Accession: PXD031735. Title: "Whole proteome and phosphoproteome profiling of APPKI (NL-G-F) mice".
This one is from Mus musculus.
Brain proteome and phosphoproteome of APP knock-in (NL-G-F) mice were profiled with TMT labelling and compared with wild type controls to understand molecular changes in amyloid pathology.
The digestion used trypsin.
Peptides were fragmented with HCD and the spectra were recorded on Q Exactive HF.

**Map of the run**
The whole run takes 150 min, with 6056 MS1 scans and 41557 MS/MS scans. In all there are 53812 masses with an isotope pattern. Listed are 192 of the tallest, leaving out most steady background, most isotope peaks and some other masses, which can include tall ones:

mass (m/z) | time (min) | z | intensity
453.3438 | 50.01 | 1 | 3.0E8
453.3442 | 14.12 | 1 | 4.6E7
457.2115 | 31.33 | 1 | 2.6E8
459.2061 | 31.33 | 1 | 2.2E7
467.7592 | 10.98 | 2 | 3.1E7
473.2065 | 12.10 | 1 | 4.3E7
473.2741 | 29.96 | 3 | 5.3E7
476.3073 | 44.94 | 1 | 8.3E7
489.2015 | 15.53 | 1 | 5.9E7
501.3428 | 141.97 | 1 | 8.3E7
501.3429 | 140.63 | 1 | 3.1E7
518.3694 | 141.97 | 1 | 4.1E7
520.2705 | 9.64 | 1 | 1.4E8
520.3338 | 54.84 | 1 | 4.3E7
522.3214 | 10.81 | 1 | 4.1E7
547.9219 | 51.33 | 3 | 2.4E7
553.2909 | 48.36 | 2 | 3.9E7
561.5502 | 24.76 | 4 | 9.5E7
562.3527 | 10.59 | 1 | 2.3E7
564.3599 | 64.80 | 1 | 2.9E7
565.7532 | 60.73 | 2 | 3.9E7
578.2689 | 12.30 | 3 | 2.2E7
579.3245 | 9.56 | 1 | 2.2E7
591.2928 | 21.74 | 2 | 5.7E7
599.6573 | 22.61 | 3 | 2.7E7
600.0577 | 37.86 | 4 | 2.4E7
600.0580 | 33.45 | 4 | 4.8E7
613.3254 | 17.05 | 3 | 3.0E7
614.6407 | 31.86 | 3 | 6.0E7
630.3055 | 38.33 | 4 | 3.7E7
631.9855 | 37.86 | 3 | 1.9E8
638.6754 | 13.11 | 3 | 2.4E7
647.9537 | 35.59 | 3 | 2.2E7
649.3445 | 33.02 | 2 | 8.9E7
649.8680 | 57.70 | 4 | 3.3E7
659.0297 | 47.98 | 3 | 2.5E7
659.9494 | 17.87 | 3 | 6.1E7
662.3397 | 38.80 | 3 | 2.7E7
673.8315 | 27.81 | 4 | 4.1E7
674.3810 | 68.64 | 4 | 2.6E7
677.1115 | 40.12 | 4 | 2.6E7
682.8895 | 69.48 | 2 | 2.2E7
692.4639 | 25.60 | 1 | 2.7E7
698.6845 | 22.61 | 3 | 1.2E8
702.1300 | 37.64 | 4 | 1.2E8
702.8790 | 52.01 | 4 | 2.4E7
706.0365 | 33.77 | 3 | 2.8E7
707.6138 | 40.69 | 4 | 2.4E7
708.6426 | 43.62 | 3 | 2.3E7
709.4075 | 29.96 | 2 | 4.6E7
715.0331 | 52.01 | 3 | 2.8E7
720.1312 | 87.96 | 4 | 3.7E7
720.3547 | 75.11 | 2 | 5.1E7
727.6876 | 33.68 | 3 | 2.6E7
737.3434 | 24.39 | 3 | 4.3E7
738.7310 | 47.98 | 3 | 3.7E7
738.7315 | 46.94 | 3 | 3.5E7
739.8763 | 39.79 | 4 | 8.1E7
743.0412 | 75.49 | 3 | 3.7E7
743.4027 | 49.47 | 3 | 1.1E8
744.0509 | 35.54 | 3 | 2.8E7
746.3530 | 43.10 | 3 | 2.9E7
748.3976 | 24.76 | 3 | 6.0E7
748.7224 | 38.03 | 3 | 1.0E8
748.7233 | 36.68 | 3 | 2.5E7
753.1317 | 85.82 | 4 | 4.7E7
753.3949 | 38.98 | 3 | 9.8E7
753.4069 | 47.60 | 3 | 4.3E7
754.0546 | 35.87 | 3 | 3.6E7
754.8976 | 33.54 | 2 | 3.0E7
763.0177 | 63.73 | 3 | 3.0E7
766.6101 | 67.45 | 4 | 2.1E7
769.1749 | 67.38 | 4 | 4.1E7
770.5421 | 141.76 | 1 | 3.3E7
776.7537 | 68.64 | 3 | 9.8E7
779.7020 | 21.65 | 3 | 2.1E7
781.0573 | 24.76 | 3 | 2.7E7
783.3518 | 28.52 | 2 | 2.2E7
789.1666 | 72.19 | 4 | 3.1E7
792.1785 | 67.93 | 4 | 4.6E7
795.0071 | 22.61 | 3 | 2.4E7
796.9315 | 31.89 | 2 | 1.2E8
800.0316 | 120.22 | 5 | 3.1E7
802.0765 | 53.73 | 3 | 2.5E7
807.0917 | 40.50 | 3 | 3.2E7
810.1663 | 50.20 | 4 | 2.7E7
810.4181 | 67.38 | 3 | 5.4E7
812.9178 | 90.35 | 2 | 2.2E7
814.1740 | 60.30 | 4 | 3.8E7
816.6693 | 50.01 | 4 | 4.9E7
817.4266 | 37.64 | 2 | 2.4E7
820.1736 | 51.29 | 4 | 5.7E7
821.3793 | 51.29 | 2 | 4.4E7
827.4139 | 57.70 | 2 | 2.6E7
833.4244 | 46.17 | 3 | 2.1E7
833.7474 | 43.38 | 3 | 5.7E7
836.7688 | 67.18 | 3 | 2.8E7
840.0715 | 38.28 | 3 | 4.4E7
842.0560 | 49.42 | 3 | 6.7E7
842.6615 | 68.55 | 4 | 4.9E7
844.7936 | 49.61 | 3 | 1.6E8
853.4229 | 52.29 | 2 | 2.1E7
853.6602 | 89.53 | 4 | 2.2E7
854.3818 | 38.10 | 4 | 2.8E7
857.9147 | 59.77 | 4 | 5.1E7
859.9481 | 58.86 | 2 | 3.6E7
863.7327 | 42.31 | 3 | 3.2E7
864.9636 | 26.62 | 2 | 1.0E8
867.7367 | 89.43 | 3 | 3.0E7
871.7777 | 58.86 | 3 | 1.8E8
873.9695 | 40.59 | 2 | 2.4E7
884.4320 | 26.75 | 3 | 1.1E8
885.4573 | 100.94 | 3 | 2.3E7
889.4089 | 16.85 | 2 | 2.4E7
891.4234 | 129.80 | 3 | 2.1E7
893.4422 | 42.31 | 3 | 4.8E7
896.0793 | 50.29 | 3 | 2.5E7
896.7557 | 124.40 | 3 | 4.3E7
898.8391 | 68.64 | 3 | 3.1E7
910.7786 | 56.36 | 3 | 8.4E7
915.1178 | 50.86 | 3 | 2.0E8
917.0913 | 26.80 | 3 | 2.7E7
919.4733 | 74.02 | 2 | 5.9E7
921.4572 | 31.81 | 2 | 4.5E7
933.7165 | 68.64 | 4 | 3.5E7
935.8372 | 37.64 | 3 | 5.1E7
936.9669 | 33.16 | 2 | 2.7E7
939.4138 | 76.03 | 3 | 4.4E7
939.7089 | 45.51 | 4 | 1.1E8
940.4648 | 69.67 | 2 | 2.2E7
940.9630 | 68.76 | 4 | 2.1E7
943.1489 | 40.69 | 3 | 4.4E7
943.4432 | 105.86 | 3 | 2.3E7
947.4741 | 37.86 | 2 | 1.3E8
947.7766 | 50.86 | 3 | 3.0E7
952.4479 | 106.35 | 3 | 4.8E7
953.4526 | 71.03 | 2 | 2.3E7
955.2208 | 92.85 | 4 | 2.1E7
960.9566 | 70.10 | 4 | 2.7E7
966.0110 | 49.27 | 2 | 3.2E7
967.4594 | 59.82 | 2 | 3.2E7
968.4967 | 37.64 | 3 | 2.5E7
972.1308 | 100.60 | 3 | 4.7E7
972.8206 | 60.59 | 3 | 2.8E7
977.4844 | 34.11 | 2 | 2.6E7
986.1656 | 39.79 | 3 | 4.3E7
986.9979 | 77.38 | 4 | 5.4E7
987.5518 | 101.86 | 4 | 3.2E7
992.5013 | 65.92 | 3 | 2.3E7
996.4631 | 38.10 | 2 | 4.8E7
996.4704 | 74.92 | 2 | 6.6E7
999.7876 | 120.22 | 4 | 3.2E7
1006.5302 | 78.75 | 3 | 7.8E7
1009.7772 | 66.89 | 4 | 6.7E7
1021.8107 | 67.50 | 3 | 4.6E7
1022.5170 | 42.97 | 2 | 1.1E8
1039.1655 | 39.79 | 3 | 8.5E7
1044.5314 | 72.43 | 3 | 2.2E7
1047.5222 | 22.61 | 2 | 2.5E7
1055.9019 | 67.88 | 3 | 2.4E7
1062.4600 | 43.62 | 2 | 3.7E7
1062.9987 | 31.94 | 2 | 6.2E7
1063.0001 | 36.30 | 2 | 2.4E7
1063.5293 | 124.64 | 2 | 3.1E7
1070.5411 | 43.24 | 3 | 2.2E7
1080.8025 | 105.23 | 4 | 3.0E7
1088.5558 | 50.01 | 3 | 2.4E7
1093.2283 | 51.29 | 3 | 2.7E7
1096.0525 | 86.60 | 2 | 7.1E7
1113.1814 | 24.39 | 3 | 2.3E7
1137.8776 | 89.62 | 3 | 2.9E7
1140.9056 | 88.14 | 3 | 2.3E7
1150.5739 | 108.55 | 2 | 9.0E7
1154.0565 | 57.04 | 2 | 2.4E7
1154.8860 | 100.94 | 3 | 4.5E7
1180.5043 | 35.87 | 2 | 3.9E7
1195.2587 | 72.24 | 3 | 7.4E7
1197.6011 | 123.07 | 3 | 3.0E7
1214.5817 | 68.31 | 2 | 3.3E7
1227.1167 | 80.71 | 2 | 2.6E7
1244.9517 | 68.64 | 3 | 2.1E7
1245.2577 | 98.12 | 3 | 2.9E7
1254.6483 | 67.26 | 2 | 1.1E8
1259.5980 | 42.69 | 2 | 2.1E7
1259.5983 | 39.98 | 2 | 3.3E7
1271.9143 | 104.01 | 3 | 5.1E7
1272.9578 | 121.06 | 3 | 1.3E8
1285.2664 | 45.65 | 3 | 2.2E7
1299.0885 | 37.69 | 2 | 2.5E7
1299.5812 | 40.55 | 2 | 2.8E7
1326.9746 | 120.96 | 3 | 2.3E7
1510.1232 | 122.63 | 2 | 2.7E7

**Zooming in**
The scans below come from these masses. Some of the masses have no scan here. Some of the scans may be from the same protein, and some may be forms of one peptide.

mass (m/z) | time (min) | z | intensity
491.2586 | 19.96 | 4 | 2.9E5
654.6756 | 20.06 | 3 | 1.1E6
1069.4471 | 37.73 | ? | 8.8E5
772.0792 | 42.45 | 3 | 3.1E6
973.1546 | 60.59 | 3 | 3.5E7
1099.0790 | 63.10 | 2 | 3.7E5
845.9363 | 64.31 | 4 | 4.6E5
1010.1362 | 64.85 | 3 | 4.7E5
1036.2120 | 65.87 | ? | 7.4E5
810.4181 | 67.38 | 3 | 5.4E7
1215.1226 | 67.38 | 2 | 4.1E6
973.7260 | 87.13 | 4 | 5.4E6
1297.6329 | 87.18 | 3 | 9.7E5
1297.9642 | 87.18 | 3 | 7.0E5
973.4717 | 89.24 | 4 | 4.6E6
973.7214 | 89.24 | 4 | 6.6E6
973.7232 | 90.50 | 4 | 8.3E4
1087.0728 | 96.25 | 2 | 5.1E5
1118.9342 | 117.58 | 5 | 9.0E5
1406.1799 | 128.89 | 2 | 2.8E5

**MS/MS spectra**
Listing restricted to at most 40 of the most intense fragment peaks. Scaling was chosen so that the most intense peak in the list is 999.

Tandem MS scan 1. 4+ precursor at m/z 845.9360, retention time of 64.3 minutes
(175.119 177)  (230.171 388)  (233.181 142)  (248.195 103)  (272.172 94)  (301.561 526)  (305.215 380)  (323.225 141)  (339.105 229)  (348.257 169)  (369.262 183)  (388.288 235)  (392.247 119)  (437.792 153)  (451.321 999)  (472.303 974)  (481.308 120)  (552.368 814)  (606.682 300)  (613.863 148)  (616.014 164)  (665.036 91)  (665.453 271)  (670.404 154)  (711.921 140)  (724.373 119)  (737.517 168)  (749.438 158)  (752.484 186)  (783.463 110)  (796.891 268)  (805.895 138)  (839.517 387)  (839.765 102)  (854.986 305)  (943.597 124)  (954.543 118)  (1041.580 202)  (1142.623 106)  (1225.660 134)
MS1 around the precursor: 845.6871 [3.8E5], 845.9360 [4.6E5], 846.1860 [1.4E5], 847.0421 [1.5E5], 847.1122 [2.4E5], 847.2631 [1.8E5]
Interpretation: [+304.2071]-K[+304.2071]HS[+79.9663]PGEITGPGGHFM[+15.9949]TSDSSLTK[+304.2071] at M+1
Reliability: 99%
Peak labels: whole tag = 305.215; b1(2+) = 369.262; b2(2+) = 437.792; y1 = 451.321; b3-98(2+) = 472.303; y2 = 552.368; b6-98(2+) = 613.863; y3 = 665.453; b7-98(2+) = 670.404; b1 = 737.517; b9-98(2+) = 749.438; y4 = 752.484; y5 = 839.517; b12-98(2+) = 854.986; b3-98 = 943.597; y6 = 954.543; b3 = 1041.580; y8 = 1142.623; y9-64 = 1225.660

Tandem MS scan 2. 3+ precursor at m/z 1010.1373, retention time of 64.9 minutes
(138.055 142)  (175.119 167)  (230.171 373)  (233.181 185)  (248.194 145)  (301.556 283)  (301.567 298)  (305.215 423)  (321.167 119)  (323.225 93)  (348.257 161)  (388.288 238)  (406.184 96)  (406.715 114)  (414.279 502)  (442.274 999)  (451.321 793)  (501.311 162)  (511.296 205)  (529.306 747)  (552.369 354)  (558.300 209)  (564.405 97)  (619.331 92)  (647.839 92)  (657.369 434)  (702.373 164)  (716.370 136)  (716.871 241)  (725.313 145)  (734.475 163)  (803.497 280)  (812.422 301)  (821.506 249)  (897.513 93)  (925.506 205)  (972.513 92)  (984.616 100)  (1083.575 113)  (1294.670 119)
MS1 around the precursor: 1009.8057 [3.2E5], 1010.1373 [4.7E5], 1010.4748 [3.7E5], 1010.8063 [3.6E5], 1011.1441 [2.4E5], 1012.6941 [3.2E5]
Interpretation: [+304.2071]-HSPGEITGPGGHFM[+15.9949]TS[+79.9663]DSS[+79.9663]LTK[+304.2071] at M+1
Reliability: 45%
Other candidates: [+304.2071]-HSPGEITGPGGHFM[+15.9949]T[+79.9663]SDSS[+79.9663]LTK[+304.2071] at M+1, probability 35%; [+304.2071]-HSPGEITGPGGHFM[+15.9949]TS[+79.9663]DS[+79.9663]SLTK[+304.2071] at M+1, probability 5%; [+304.2071]-HSPGEITGPGGHFM[+15.9949]T[+79.9663]SDS[+79.9663]SLTK[+304.2071] at M+1, probability 5%
Peak labels, assuming the first: whole tag = 305.215; b5(2+) = 406.715; a1 = 414.279; b1 = 442.274; y1 = 451.321; a2 = 501.311; b2-18 = 511.296; b2 = 529.306; y2 = 552.369; b10(2+) = 619.331; b11(2+) = 647.839; b12(2+) = 716.370; b12(2+)+i = 716.871; y4-98 = 734.475; b5 = 812.422; y5-98 = 821.506; a6 = 897.513; b6 = 925.506; b8 = 1083.575; b11 = 1294.670

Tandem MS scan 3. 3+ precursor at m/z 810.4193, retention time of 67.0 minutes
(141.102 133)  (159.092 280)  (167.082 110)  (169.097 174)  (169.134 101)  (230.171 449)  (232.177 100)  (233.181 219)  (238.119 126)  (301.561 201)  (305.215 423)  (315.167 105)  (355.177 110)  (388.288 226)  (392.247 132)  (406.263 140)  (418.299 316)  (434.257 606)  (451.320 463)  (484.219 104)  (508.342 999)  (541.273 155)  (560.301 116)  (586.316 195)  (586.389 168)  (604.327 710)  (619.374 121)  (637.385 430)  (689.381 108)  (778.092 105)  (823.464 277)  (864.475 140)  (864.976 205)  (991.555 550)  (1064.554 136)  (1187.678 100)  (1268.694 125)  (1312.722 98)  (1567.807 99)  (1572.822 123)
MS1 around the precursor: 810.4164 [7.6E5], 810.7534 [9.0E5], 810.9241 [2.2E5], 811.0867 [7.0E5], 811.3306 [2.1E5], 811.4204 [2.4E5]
Interpretation: [+304.2071]-ETS[+79.9663]PTRGEPVPAWEGK[+304.2071]
Reliability: 90%
Other candidates: [+304.2071]-ET[+79.9663]SPTRGEPVPAWEGK[+304.2071], probability 5%
Peak labels, assuming the first: int. PA-28 = 141.102; immonium W = 159.092; int. PA = 169.097; whole tag = 305.215; int. PAW = 355.177; a1 = 406.263; b1 = 434.257; y1 = 451.320; int. PAWE = 484.219; y2 = 508.342; int. PTRGE = 541.273; b3-98 = 604.327; y3-18 = 619.374; y3 = 637.385; y4 = 823.464; y13(2+) = 864.475; y13(2+)+i = 864.976; y6 = 991.555; y8 = 1187.678

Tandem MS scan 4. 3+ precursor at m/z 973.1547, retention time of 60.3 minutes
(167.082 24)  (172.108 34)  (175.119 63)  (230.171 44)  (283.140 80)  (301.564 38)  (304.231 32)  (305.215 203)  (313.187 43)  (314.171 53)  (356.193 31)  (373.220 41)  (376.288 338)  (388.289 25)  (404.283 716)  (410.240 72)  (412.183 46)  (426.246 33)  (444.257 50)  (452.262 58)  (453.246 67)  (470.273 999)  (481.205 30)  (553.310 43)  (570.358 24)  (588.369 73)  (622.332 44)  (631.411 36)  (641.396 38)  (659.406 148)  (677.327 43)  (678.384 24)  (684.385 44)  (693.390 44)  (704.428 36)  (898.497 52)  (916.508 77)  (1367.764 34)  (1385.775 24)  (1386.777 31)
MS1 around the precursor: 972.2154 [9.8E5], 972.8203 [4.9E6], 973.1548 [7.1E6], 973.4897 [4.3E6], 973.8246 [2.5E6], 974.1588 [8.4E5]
Interpretation: [+304.2071]-VPSAPGQES[+79.9663]PVPDTK[+304.2071]ST[+79.9663]PPTR at M+1
Reliability: 80%
Peak labels: y1 = 175.119; int. PGQ = 283.140; whole tag = 305.215; y3-17 = 356.193; y3 = 373.220; a1 = 376.288; b1 = 404.283; int. PGQE = 412.183; y4-18 = 452.262; y4-17 = 453.246; y4 = 470.273; y5-98 = 553.310; b3-18 = 570.358; b3 = 588.369; a4 = 631.411; b4-18 = 641.396; b4 = 659.406; y10-98(2+) = 693.390; y10-98 = 1385.775; y10-98+i = 1386.777

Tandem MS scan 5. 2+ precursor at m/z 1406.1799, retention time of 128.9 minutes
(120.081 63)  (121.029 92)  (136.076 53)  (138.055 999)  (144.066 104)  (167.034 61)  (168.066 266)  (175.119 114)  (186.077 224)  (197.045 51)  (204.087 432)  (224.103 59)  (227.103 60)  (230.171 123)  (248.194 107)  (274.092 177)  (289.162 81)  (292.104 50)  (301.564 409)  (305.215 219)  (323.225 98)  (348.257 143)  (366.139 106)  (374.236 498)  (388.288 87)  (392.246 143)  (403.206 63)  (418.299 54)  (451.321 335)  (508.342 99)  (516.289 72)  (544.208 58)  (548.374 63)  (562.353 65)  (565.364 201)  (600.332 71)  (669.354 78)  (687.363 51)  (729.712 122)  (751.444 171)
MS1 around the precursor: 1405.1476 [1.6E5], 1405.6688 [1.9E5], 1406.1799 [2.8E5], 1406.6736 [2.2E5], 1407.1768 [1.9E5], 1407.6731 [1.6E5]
Interpretation: [+304.2071]-S[+79.9663]PESLSSPAMEDLAMEWGGK[+304.2071] at M+1
Reliability: 80%
Peak labels: whole tag = 305.215; y1 = 451.321; y2 = 508.342; y3 = 565.364; b3-98 = 600.332; b4-98 = 687.363; y4 = 751.444

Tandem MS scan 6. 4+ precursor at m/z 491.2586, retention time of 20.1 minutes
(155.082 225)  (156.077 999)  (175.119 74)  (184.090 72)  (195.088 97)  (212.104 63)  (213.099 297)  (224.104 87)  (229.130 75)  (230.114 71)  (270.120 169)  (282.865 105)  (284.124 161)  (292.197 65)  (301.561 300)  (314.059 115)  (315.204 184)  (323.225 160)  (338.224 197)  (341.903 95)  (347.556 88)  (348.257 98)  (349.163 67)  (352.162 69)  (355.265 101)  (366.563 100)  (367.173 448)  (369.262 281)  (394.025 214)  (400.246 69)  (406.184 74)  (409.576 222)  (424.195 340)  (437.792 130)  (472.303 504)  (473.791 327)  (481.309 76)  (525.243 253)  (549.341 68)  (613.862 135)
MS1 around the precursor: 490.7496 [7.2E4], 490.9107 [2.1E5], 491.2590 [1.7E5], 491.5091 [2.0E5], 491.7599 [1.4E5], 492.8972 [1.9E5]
Interpretation: [+304.2071]-K[+304.2071]HS[+79.9663]PGEITGPGGH
Reliability: 99%
Peak labels: int. PG = 155.082; y1 = 156.077; y4(2+) = 184.090; y2-18 = 195.088; int. GPG = 212.104; y2 = 213.099; y3 = 270.120; int. PGE = 284.124; b2(3+) = 292.197; y4-18 = 349.163; y4 = 367.173; b1(2+) = 369.262; y5 = 424.195; b2(2+) = 437.792; b3-98(2+) = 472.303; y6 = 525.243; b5-98(2+) = 549.341; b6-98(2+) = 613.862

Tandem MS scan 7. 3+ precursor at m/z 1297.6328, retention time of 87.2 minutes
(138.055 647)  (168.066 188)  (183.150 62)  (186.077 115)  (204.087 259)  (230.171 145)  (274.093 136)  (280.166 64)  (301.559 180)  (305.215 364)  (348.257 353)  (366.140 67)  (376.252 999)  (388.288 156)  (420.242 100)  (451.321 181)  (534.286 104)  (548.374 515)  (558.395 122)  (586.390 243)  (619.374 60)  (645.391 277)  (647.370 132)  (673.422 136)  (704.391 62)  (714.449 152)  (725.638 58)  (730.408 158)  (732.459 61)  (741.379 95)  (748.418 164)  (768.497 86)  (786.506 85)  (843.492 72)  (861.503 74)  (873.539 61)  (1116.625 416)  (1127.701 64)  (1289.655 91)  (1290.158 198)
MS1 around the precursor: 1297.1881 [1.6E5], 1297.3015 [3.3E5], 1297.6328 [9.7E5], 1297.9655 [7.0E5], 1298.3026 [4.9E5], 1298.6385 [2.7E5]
Interpretation: [+304.2071]-APISLSQDPS[+79.9663]PPLNGSTTSC[+58.0055]GPDRRT[+79.9663]PSPK[+304.2071] at M+1
Reliability: 35%
Other candidates: [+304.2071]-APISLSQDPS[+79.9663]PPLNGSTTSC[+58.0055]GPDRRTPS[+79.9663]PK[+304.2071] at M+1, probability 10%; [+304.2071]-APISLSQDPSPPLNGS[+79.9663]TTSC[+58.0055]GPDRRT[+79.9663]PSPK[+304.2071] at M+1, probability 5%; [+304.2071]-APISLSQDPSPPLNGSTTS[+79.9663]C[+58.0055]GPDRRT[+79.9663]PSPK[+304.2071] at M+1, probability 5%
Peak labels, assuming the first: whole tag = 305.215; a1 = 348.257; b1 = 376.252; y1 = 451.321; y2 = 548.374; a3 = 558.395; b3 = 586.390; b4 = 673.422; y4-18 = 714.449; y4 = 732.459; b5-18 = 768.497; b5 = 786.506; b6 = 873.539; b8 = 1116.625; y7-98 = 1127.701

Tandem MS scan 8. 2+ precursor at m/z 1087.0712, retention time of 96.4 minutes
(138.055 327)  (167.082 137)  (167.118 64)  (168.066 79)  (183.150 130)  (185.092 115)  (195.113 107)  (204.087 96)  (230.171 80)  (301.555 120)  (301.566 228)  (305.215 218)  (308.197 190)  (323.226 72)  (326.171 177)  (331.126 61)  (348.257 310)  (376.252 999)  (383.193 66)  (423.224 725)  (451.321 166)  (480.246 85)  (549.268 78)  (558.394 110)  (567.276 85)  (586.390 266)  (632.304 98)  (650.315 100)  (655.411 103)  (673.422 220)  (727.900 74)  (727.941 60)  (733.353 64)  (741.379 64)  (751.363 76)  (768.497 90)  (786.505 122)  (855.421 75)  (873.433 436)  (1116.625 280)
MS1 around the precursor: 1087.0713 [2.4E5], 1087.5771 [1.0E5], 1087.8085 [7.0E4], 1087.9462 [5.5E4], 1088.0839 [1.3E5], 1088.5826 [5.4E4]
Interpretation: [+304.2071]-APISLSQDPSPPLNGSTTS
Reliability: 90%
Peak labels: int. PS-18 = 167.082; int. PP-28 = 167.118; int. PS = 185.092; int. PP = 195.113; whole tag = 305.215; int. PPL = 308.197; int. SQD = 331.126; a1 = 348.257; b1 = 376.252; a3 = 558.394; b3 = 586.390; b4-18 = 655.411; b4 = 673.422; b5-18 = 768.497; b5 = 786.505; y9-18 = 855.421; y9 = 873.433; b8 = 1116.625

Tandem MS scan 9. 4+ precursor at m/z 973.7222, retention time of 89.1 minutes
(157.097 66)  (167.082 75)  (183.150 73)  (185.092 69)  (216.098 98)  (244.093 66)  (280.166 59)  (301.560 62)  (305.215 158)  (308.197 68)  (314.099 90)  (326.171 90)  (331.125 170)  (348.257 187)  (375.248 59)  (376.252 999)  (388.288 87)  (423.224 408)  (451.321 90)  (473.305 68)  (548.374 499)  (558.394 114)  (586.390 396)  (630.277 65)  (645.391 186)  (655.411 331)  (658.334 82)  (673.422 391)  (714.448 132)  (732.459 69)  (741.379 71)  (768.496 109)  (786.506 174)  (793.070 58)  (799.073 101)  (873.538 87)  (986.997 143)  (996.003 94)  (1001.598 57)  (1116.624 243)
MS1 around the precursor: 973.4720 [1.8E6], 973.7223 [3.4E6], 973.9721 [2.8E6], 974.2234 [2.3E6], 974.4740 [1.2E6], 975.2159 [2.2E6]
Interpretation: [+304.2071]-APISLSQDPS[+79.9663]PPLNGSTTSC[+58.0055]GPDRRT[+79.9663]PSPK[+304.2071] at M+2
Reliability: 35%
Other candidates: [+304.2071]-APISLSQDPS[+79.9663]PPLNGSTTSC[+58.0055]GPDRRTPS[+79.9663]PK[+304.2071] at M+2, probability 20%; [+304.2071]-APISLSQDPS[+79.9663]PPLNGS[+79.9663]TTSC[+58.0055]GPDRRTPSPK[+304.2071] at M+2, probability 10%; [+304.2071]-APISLSQDPS[+79.9663]PPLNGSTTS[+79.9663]C[+58.0055]GPDRRTPSPK[+304.2071] at M+2, probability 5%
Peak labels, assuming the first: int. PS-28 = 157.097; int. PS-18 = 167.082; int. PS = 185.092; int. SQ = 216.098; int. QD = 244.093; whole tag = 305.215; int. PPL = 308.197; int. SQD = 331.125; a1 = 348.257; b1 = 376.252; y1 = 451.321; b2 = 473.305; y2 = 548.374; a3 = 558.394; b3 = 586.390; b4-18 = 655.411; b4 = 673.422; y4-18 = 714.448; y4 = 732.459; b5-18 = 768.496; b5 = 786.506; b6 = 873.538; y16-98(2+) = 996.003; b7 = 1001.598; b8 = 1116.624

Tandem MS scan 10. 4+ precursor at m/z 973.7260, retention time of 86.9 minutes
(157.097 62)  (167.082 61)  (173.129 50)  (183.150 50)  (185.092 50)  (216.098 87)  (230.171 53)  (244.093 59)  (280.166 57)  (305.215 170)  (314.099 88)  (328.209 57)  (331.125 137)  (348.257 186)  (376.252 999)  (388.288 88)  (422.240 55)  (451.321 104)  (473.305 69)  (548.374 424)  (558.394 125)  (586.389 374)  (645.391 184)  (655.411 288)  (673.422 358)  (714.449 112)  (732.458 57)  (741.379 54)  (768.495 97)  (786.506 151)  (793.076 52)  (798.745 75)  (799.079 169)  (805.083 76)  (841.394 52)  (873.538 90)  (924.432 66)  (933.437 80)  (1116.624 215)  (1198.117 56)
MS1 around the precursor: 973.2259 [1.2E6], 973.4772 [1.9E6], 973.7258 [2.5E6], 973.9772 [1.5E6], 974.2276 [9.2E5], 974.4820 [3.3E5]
Interpretation: [+304.2071]-APISLSQDPS[+79.9663]PPLNGSTTSC[+58.0055]GPDRRT[+79.9663]PSPK[+304.2071] at M+2
Reliability: 25%
Other candidates: [+304.2071]-APISLSQDPS[+79.9663]PPLNGS[+79.9663]TTSC[+58.0055]GPDRRTPSPK[+304.2071] at M+2, probability 10%; [+304.2071]-APISLSQDPS[+79.9663]PPLNGSTTSC[+58.0055]GPDRRTPS[+79.9663]PK[+304.2071] at M+2, probability 5%; [+304.2071]-APISLSQDPS[+79.9663]PPLNGSTTS[+79.9663]C[+58.0055]GPDRRTPSPK[+304.2071] at M+2, probability 5%
Peak labels, assuming the first: int. PS-28 = 157.097; int. PS-18 = 167.082; int. PS = 185.092; int. SQ = 216.098; int. QD = 244.093; whole tag = 305.215; int. SQD = 331.125; a1 = 348.257; b1 = 376.252; int. PPLN = 422.240; y1 = 451.321; b2 = 473.305; y2 = 548.374; a3 = 558.394; b3 = 586.389; b4-18 = 655.411; b4 = 673.422; y4-18 = 714.449; y4 = 732.458; b5-18 = 768.495; b5 = 786.506; b6 = 873.538; b8 = 1116.624

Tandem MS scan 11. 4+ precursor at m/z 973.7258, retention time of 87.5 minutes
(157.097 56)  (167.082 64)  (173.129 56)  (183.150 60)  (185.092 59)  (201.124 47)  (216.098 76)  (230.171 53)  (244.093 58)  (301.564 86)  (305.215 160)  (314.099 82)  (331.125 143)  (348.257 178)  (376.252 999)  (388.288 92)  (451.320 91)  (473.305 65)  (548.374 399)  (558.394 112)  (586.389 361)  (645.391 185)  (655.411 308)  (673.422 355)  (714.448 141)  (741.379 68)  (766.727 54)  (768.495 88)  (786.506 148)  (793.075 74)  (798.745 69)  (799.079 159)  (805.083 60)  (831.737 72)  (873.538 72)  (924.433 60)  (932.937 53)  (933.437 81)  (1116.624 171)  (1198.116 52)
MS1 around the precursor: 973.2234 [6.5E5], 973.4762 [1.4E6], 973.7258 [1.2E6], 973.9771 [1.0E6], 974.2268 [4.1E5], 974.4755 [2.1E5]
Interpretation: [+304.2071]-APISLSQDPS[+79.9663]PPLNGSTTSC[+58.0055]GPDRRTPS[+79.9663]PK[+304.2071] at M+2
Reliability: 35%
Other candidates: [+304.2071]-APISLSQDPSPPLNGSTTSC[+58.0055]GPDRRT[+79.9663]PS[+79.9663]PK[+304.2071] at M+2, probability 20%; [+304.2071]-APISLSQDPSPPLNGS[+79.9663]TTSC[+58.0055]GPDRRTPS[+79.9663]PK[+304.2071] at M+2, probability 5%; [+304.2071]-APISLSQDPSPPLNGSTTS[+79.9663]C[+58.0055]GPDRRTPS[+79.9663]PK[+304.2071] at M+2, probability 5%
Peak labels, assuming the first: int. IS-28 = 173.129; int. IS = 201.124; int. SQ = 216.098; int. QD = 244.093; whole tag = 305.215; int. SQD = 331.125; a1 = 348.257; b1 = 376.252; y1 = 451.320; b2 = 473.305; y2 = 548.374; a3 = 558.394; b3 = 586.389; b4-18 = 655.411; b4 = 673.422; y4-98 = 714.448; b5-18 = 768.495; b5 = 786.506; b6 = 873.538; b8 = 1116.624

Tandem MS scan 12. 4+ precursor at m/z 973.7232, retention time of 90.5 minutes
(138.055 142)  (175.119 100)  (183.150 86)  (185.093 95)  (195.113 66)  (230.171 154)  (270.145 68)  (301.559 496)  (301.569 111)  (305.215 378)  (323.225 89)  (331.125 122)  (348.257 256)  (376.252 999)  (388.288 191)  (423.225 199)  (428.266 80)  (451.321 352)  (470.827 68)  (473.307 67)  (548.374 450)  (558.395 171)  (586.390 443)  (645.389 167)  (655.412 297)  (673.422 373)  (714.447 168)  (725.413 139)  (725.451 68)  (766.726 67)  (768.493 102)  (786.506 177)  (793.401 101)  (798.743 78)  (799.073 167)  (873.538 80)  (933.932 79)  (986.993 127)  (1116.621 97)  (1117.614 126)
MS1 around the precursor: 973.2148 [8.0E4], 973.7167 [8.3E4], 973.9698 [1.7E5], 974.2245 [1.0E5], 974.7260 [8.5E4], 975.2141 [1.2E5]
Interpretation: [+304.2071]-APISLSQDPS[+79.9663]PPLNGSTTSC[+58.0055]GPDRRTPS[+79.9663]PK[+304.2071] at M+2
Reliability: 40%
Other candidates: [+304.2071]-APISLSQDPSPPLNGSTTSC[+58.0055]GPDRRT[+79.9663]PS[+79.9663]PK[+304.2071] at M+2, probability 15%; [+304.2071]-APISLSQDPSPPLNGS[+79.9663]TTSC[+58.0055]GPDRRTPS[+79.9663]PK[+304.2071] at M+2, probability 5%; [+304.2071]-APISLSQDPSPPLNGSTTS[+79.9663]C[+58.0055]GPDRRTPS[+79.9663]PK[+304.2071] at M+2, probability 5%
Peak labels, assuming the first: int. PP = 195.113; whole tag = 305.215; int. SQD = 331.125; a1 = 348.257; b1 = 376.252; y1 = 451.321; b2 = 473.307; y2 = 548.374; a3 = 558.395; b3 = 586.390; b4-18 = 655.412; b4 = 673.422; y4-98 = 714.447; b5-18 = 768.493; b5 = 786.506; b6 = 873.538; b8 = 1116.621

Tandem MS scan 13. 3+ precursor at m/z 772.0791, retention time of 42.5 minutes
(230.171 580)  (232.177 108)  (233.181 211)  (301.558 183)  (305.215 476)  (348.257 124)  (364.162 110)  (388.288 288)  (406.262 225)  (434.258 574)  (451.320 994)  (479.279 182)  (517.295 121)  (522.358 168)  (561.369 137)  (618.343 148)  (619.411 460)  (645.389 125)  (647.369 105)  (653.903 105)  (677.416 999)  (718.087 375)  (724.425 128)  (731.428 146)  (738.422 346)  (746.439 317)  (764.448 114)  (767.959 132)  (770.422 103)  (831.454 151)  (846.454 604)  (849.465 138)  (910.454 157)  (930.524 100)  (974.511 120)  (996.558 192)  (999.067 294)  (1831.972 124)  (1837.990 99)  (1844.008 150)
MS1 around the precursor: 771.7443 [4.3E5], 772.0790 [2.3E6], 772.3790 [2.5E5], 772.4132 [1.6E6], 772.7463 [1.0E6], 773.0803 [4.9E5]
Interpretation: [+304.2071]-EM[+15.9949]TLDQK[+304.2071]S[+79.9663]PEK[+304.2071]
Reliability: 99%
Peak labels: whole tag = 305.215; a1 = 406.262; b1 = 434.258; y1 = 451.320; b2-64 = 517.295; b3-64 = 618.343; y6-98(2+) = 653.903; y3 = 677.416; b4-64 = 731.428; y4-98 = 746.439; y8-98(2+) = 767.959; b8-98(2+) = 770.422; b5-64 = 846.454; b5 = 910.454; b6-64 = 974.511

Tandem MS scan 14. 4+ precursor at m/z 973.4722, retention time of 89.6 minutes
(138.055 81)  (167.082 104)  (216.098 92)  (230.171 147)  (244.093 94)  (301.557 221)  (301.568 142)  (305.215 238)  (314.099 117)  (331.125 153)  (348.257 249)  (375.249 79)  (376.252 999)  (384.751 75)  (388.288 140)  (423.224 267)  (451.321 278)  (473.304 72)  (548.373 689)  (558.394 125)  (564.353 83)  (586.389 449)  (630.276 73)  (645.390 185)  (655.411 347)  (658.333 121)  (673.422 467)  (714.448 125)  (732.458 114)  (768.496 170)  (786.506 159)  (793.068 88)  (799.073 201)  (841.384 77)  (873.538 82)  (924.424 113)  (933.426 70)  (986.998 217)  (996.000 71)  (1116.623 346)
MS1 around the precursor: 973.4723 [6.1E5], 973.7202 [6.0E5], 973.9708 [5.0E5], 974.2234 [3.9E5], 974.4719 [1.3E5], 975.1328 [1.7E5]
Against scan 8, this peptide measures about 1717.73 Da heavier. Recurring here: that scan's b1, b3, b4, b5 and b8.
Interpretation: [+304.2071]-APISLSQDPS[+79.9663]PPLN[+0.9840]GSTTSC[+58.0055]GPDRRT[+79.9663]PSPK[+304.2071]
Reliability: 60%
Other candidates: [+304.2071]-APISLSQDPS[+79.9663]PPLNGSTTSC[+58.0055]GPDRRT[+79.9663]PSPK[+304.2071] at M+1, probability 20%; [+304.2071]-APISLSQDPS[+79.9663]PPLNGSTTSC[+58.0055]GPDRRTPS[+79.9663]PK[+304.2071] at M+1, probability 5%
Peak labels, assuming the first: int. SQ = 216.098; int. QD = 244.093; whole tag = 305.215; int. SQD = 331.125; a1 = 348.257; b1 = 376.252; int. PPLN[+0.9840] = 423.224; y1 = 451.321; b2 = 473.304; y2 = 548.373; a3 = 558.394; y7-98(2+) = 564.353; b3 = 586.389; b4-18 = 655.411; b4 = 673.422; y4-18 = 714.448; y4 = 732.458; b5-18 = 768.496; b5 = 786.506; b6 = 873.538; y16-98(2+) = 996.000; b8 = 1116.623

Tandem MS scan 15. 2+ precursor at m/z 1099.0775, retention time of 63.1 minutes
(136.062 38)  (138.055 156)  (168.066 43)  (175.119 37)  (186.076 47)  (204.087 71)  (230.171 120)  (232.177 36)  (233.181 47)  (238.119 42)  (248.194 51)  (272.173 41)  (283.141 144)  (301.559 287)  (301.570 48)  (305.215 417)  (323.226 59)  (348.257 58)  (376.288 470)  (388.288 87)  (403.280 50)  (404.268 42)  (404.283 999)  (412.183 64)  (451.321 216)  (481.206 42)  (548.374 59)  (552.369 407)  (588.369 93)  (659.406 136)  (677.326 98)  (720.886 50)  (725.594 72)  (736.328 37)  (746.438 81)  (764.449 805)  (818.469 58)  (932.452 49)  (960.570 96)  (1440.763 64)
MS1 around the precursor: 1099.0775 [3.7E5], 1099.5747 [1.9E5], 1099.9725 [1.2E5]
Interpretation: [+304.2071]-VPSAPGQES[+79.9663]PVPDTK[+304.2071]
Reliability: 99%
Peak labels: int. PGQ = 283.141; whole tag = 305.215; a1 = 376.288; b1 = 404.283; int. PGQE = 412.183; y1 = 451.321; y2 = 552.369; b3 = 588.369; b4 = 659.406; y11-98(2+) = 720.886; y4-18 = 746.438; y4 = 764.449; y6 = 960.570; y11-98 = 1440.763

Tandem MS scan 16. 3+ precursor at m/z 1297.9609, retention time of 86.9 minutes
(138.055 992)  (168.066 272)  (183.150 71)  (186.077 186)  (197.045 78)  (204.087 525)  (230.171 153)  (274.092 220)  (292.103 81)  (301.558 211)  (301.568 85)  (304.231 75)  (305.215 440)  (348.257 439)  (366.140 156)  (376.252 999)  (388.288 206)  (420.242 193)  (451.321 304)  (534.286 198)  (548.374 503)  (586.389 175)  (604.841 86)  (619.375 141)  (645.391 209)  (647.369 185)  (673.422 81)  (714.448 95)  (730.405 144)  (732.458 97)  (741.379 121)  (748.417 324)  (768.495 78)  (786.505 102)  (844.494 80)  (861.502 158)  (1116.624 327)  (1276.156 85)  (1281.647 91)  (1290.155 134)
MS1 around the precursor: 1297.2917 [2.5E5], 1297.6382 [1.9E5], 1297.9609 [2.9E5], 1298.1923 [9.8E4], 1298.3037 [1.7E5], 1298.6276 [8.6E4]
Interpretation: [+304.2071]-APISLSQDPS[+79.9663]PPLNGSTTSC[+58.0055]GPDRRT[+79.9663]PSPK[+304.2071] at M+2
Reliability: 30%
Other candidates: [+304.2071]-APISLSQDPS[+79.9663]PPLNGS[+79.9663]TTSC[+58.0055]GPDRRTPSPK[+304.2071] at M+2, probability 5%; [+304.2071]-APISLSQDPS[+79.9663]PPLNGSTTS[+79.9663]C[+58.0055]GPDRRTPSPK[+304.2071] at M+2, probability 5%; [+304.2071]-APISLSQDPSPPLNGS[+79.9663]TTSC[+58.0055]GPDRRT[+79.9663]PSPK[+304.2071] at M+2, probability 5%
Peak labels, assuming the first: whole tag = 305.215; a1 = 348.257; b1 = 376.252; y1 = 451.321; y2 = 548.374; b3 = 586.389; b4 = 673.422; y4-18 = 714.448; y4 = 732.458; b5-18 = 768.495; b5 = 786.505; b8 = 1116.624

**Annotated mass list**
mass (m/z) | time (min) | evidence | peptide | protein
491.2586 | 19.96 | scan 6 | [+304.2071]-K[+304.2071]HS[+79.9663]PGEITGPGGH | Map1a
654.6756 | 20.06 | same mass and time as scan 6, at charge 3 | [+304.2071]-K[+304.2071]HS[+79.9663]PGEITGPGGH | Map1a
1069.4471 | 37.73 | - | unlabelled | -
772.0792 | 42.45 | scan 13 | [+304.2071]-EM[+15.9949]TLDQK[+304.2071]S[+79.9663]PEK[+304.2071] | Map1a
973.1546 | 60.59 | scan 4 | [+304.2071]-VPSAPGQES[+79.9663]PVPDTK[+304.2071]ST[+79.9663]PPTR at M+1 (uncertain) | Map1a, if the peptide is right
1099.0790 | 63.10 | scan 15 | [+304.2071]-VPSAPGQES[+79.9663]PVPDTK[+304.2071] | Map1a
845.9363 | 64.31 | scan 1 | [+304.2071]-K[+304.2071]HS[+79.9663]PGEITGPGGHFM[+15.9949]TSDSSLTK[+304.2071] at M+1 | Map1a
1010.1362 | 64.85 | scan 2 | [+304.2071]-HSPGEITGPGGHFM[+15.9949]TS[+79.9663]DSS[+79.9663]LTK[+304.2071] at M+1 (site uncertain) | Map1a
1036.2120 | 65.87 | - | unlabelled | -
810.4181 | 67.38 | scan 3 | [+304.2071]-ETS[+79.9663]PTRGEPVPAWEGK[+304.2071] (site uncertain) | Map1a
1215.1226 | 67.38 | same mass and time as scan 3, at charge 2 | [+304.2071]-ETS[+79.9663]PTRGEPVPAWEGK[+304.2071] (site uncertain) | Map1a
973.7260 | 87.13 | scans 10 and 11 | [+304.2071]-APISLSQDPS[+79.9663]PPLNGSTTSC[+58.0055]GPDRRTPS[+79.9663]PK[+304.2071] at M+2 (only a guess) | Map1a, if the peptide is right
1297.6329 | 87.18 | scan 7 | [+304.2071]-APISLSQDPS[+79.9663]PPLNGSTTSC[+58.0055]GPDRRT[+79.9663]PSPK[+304.2071] at M+1 (only a guess) | Map1a, if the peptide is right
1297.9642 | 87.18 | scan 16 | [+304.2071]-APISLSQDPS[+79.9663]PPLNGSTTSC[+58.0055]GPDRRT[+79.9663]PSPK[+304.2071] at M+2 (only a guess) | Map1a, if the peptide is right
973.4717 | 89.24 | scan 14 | [+304.2071]-APISLSQDPS[+79.9663]PPLN[+0.9840]GSTTSC[+58.0055]GPDRRT[+79.9663]PSPK[+304.2071] (modification uncertain) | Map1a
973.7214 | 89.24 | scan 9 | [+304.2071]-APISLSQDPS[+79.9663]PPLNGSTTSC[+58.0055]GPDRRT[+79.9663]PSPK[+304.2071] at M+2 (only a guess) | Map1a, if the peptide is right
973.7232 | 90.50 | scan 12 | [+304.2071]-APISLSQDPS[+79.9663]PPLNGSTTSC[+58.0055]GPDRRTPS[+79.9663]PK[+304.2071] at M+2 (only a guess) | Map1a, if the peptide is right
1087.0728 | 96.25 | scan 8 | [+304.2071]-APISLSQDPSPPLNGSTTS | Map1a
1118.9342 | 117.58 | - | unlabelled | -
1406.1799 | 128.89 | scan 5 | [+304.2071]-S[+79.9663]PESLSSPAMEDLAMEWGGK[+304.2071] at M+1 (uncertain) | Map1a, if the peptide is right

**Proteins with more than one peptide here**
- Scans 1, 2, 3, 6, 8, 13, 14 and 15: 8 peptides of Microtubule-associated protein 1A (Map1a, Q9QYR6). These scans cover residues 1287-1309, 1573-1583, 1632-1647, 1781-1795 and 2039-2068 of its 2776 residues. Scans 4, 5, 7, 9, 10, 11, 12 and 16 may belong here too.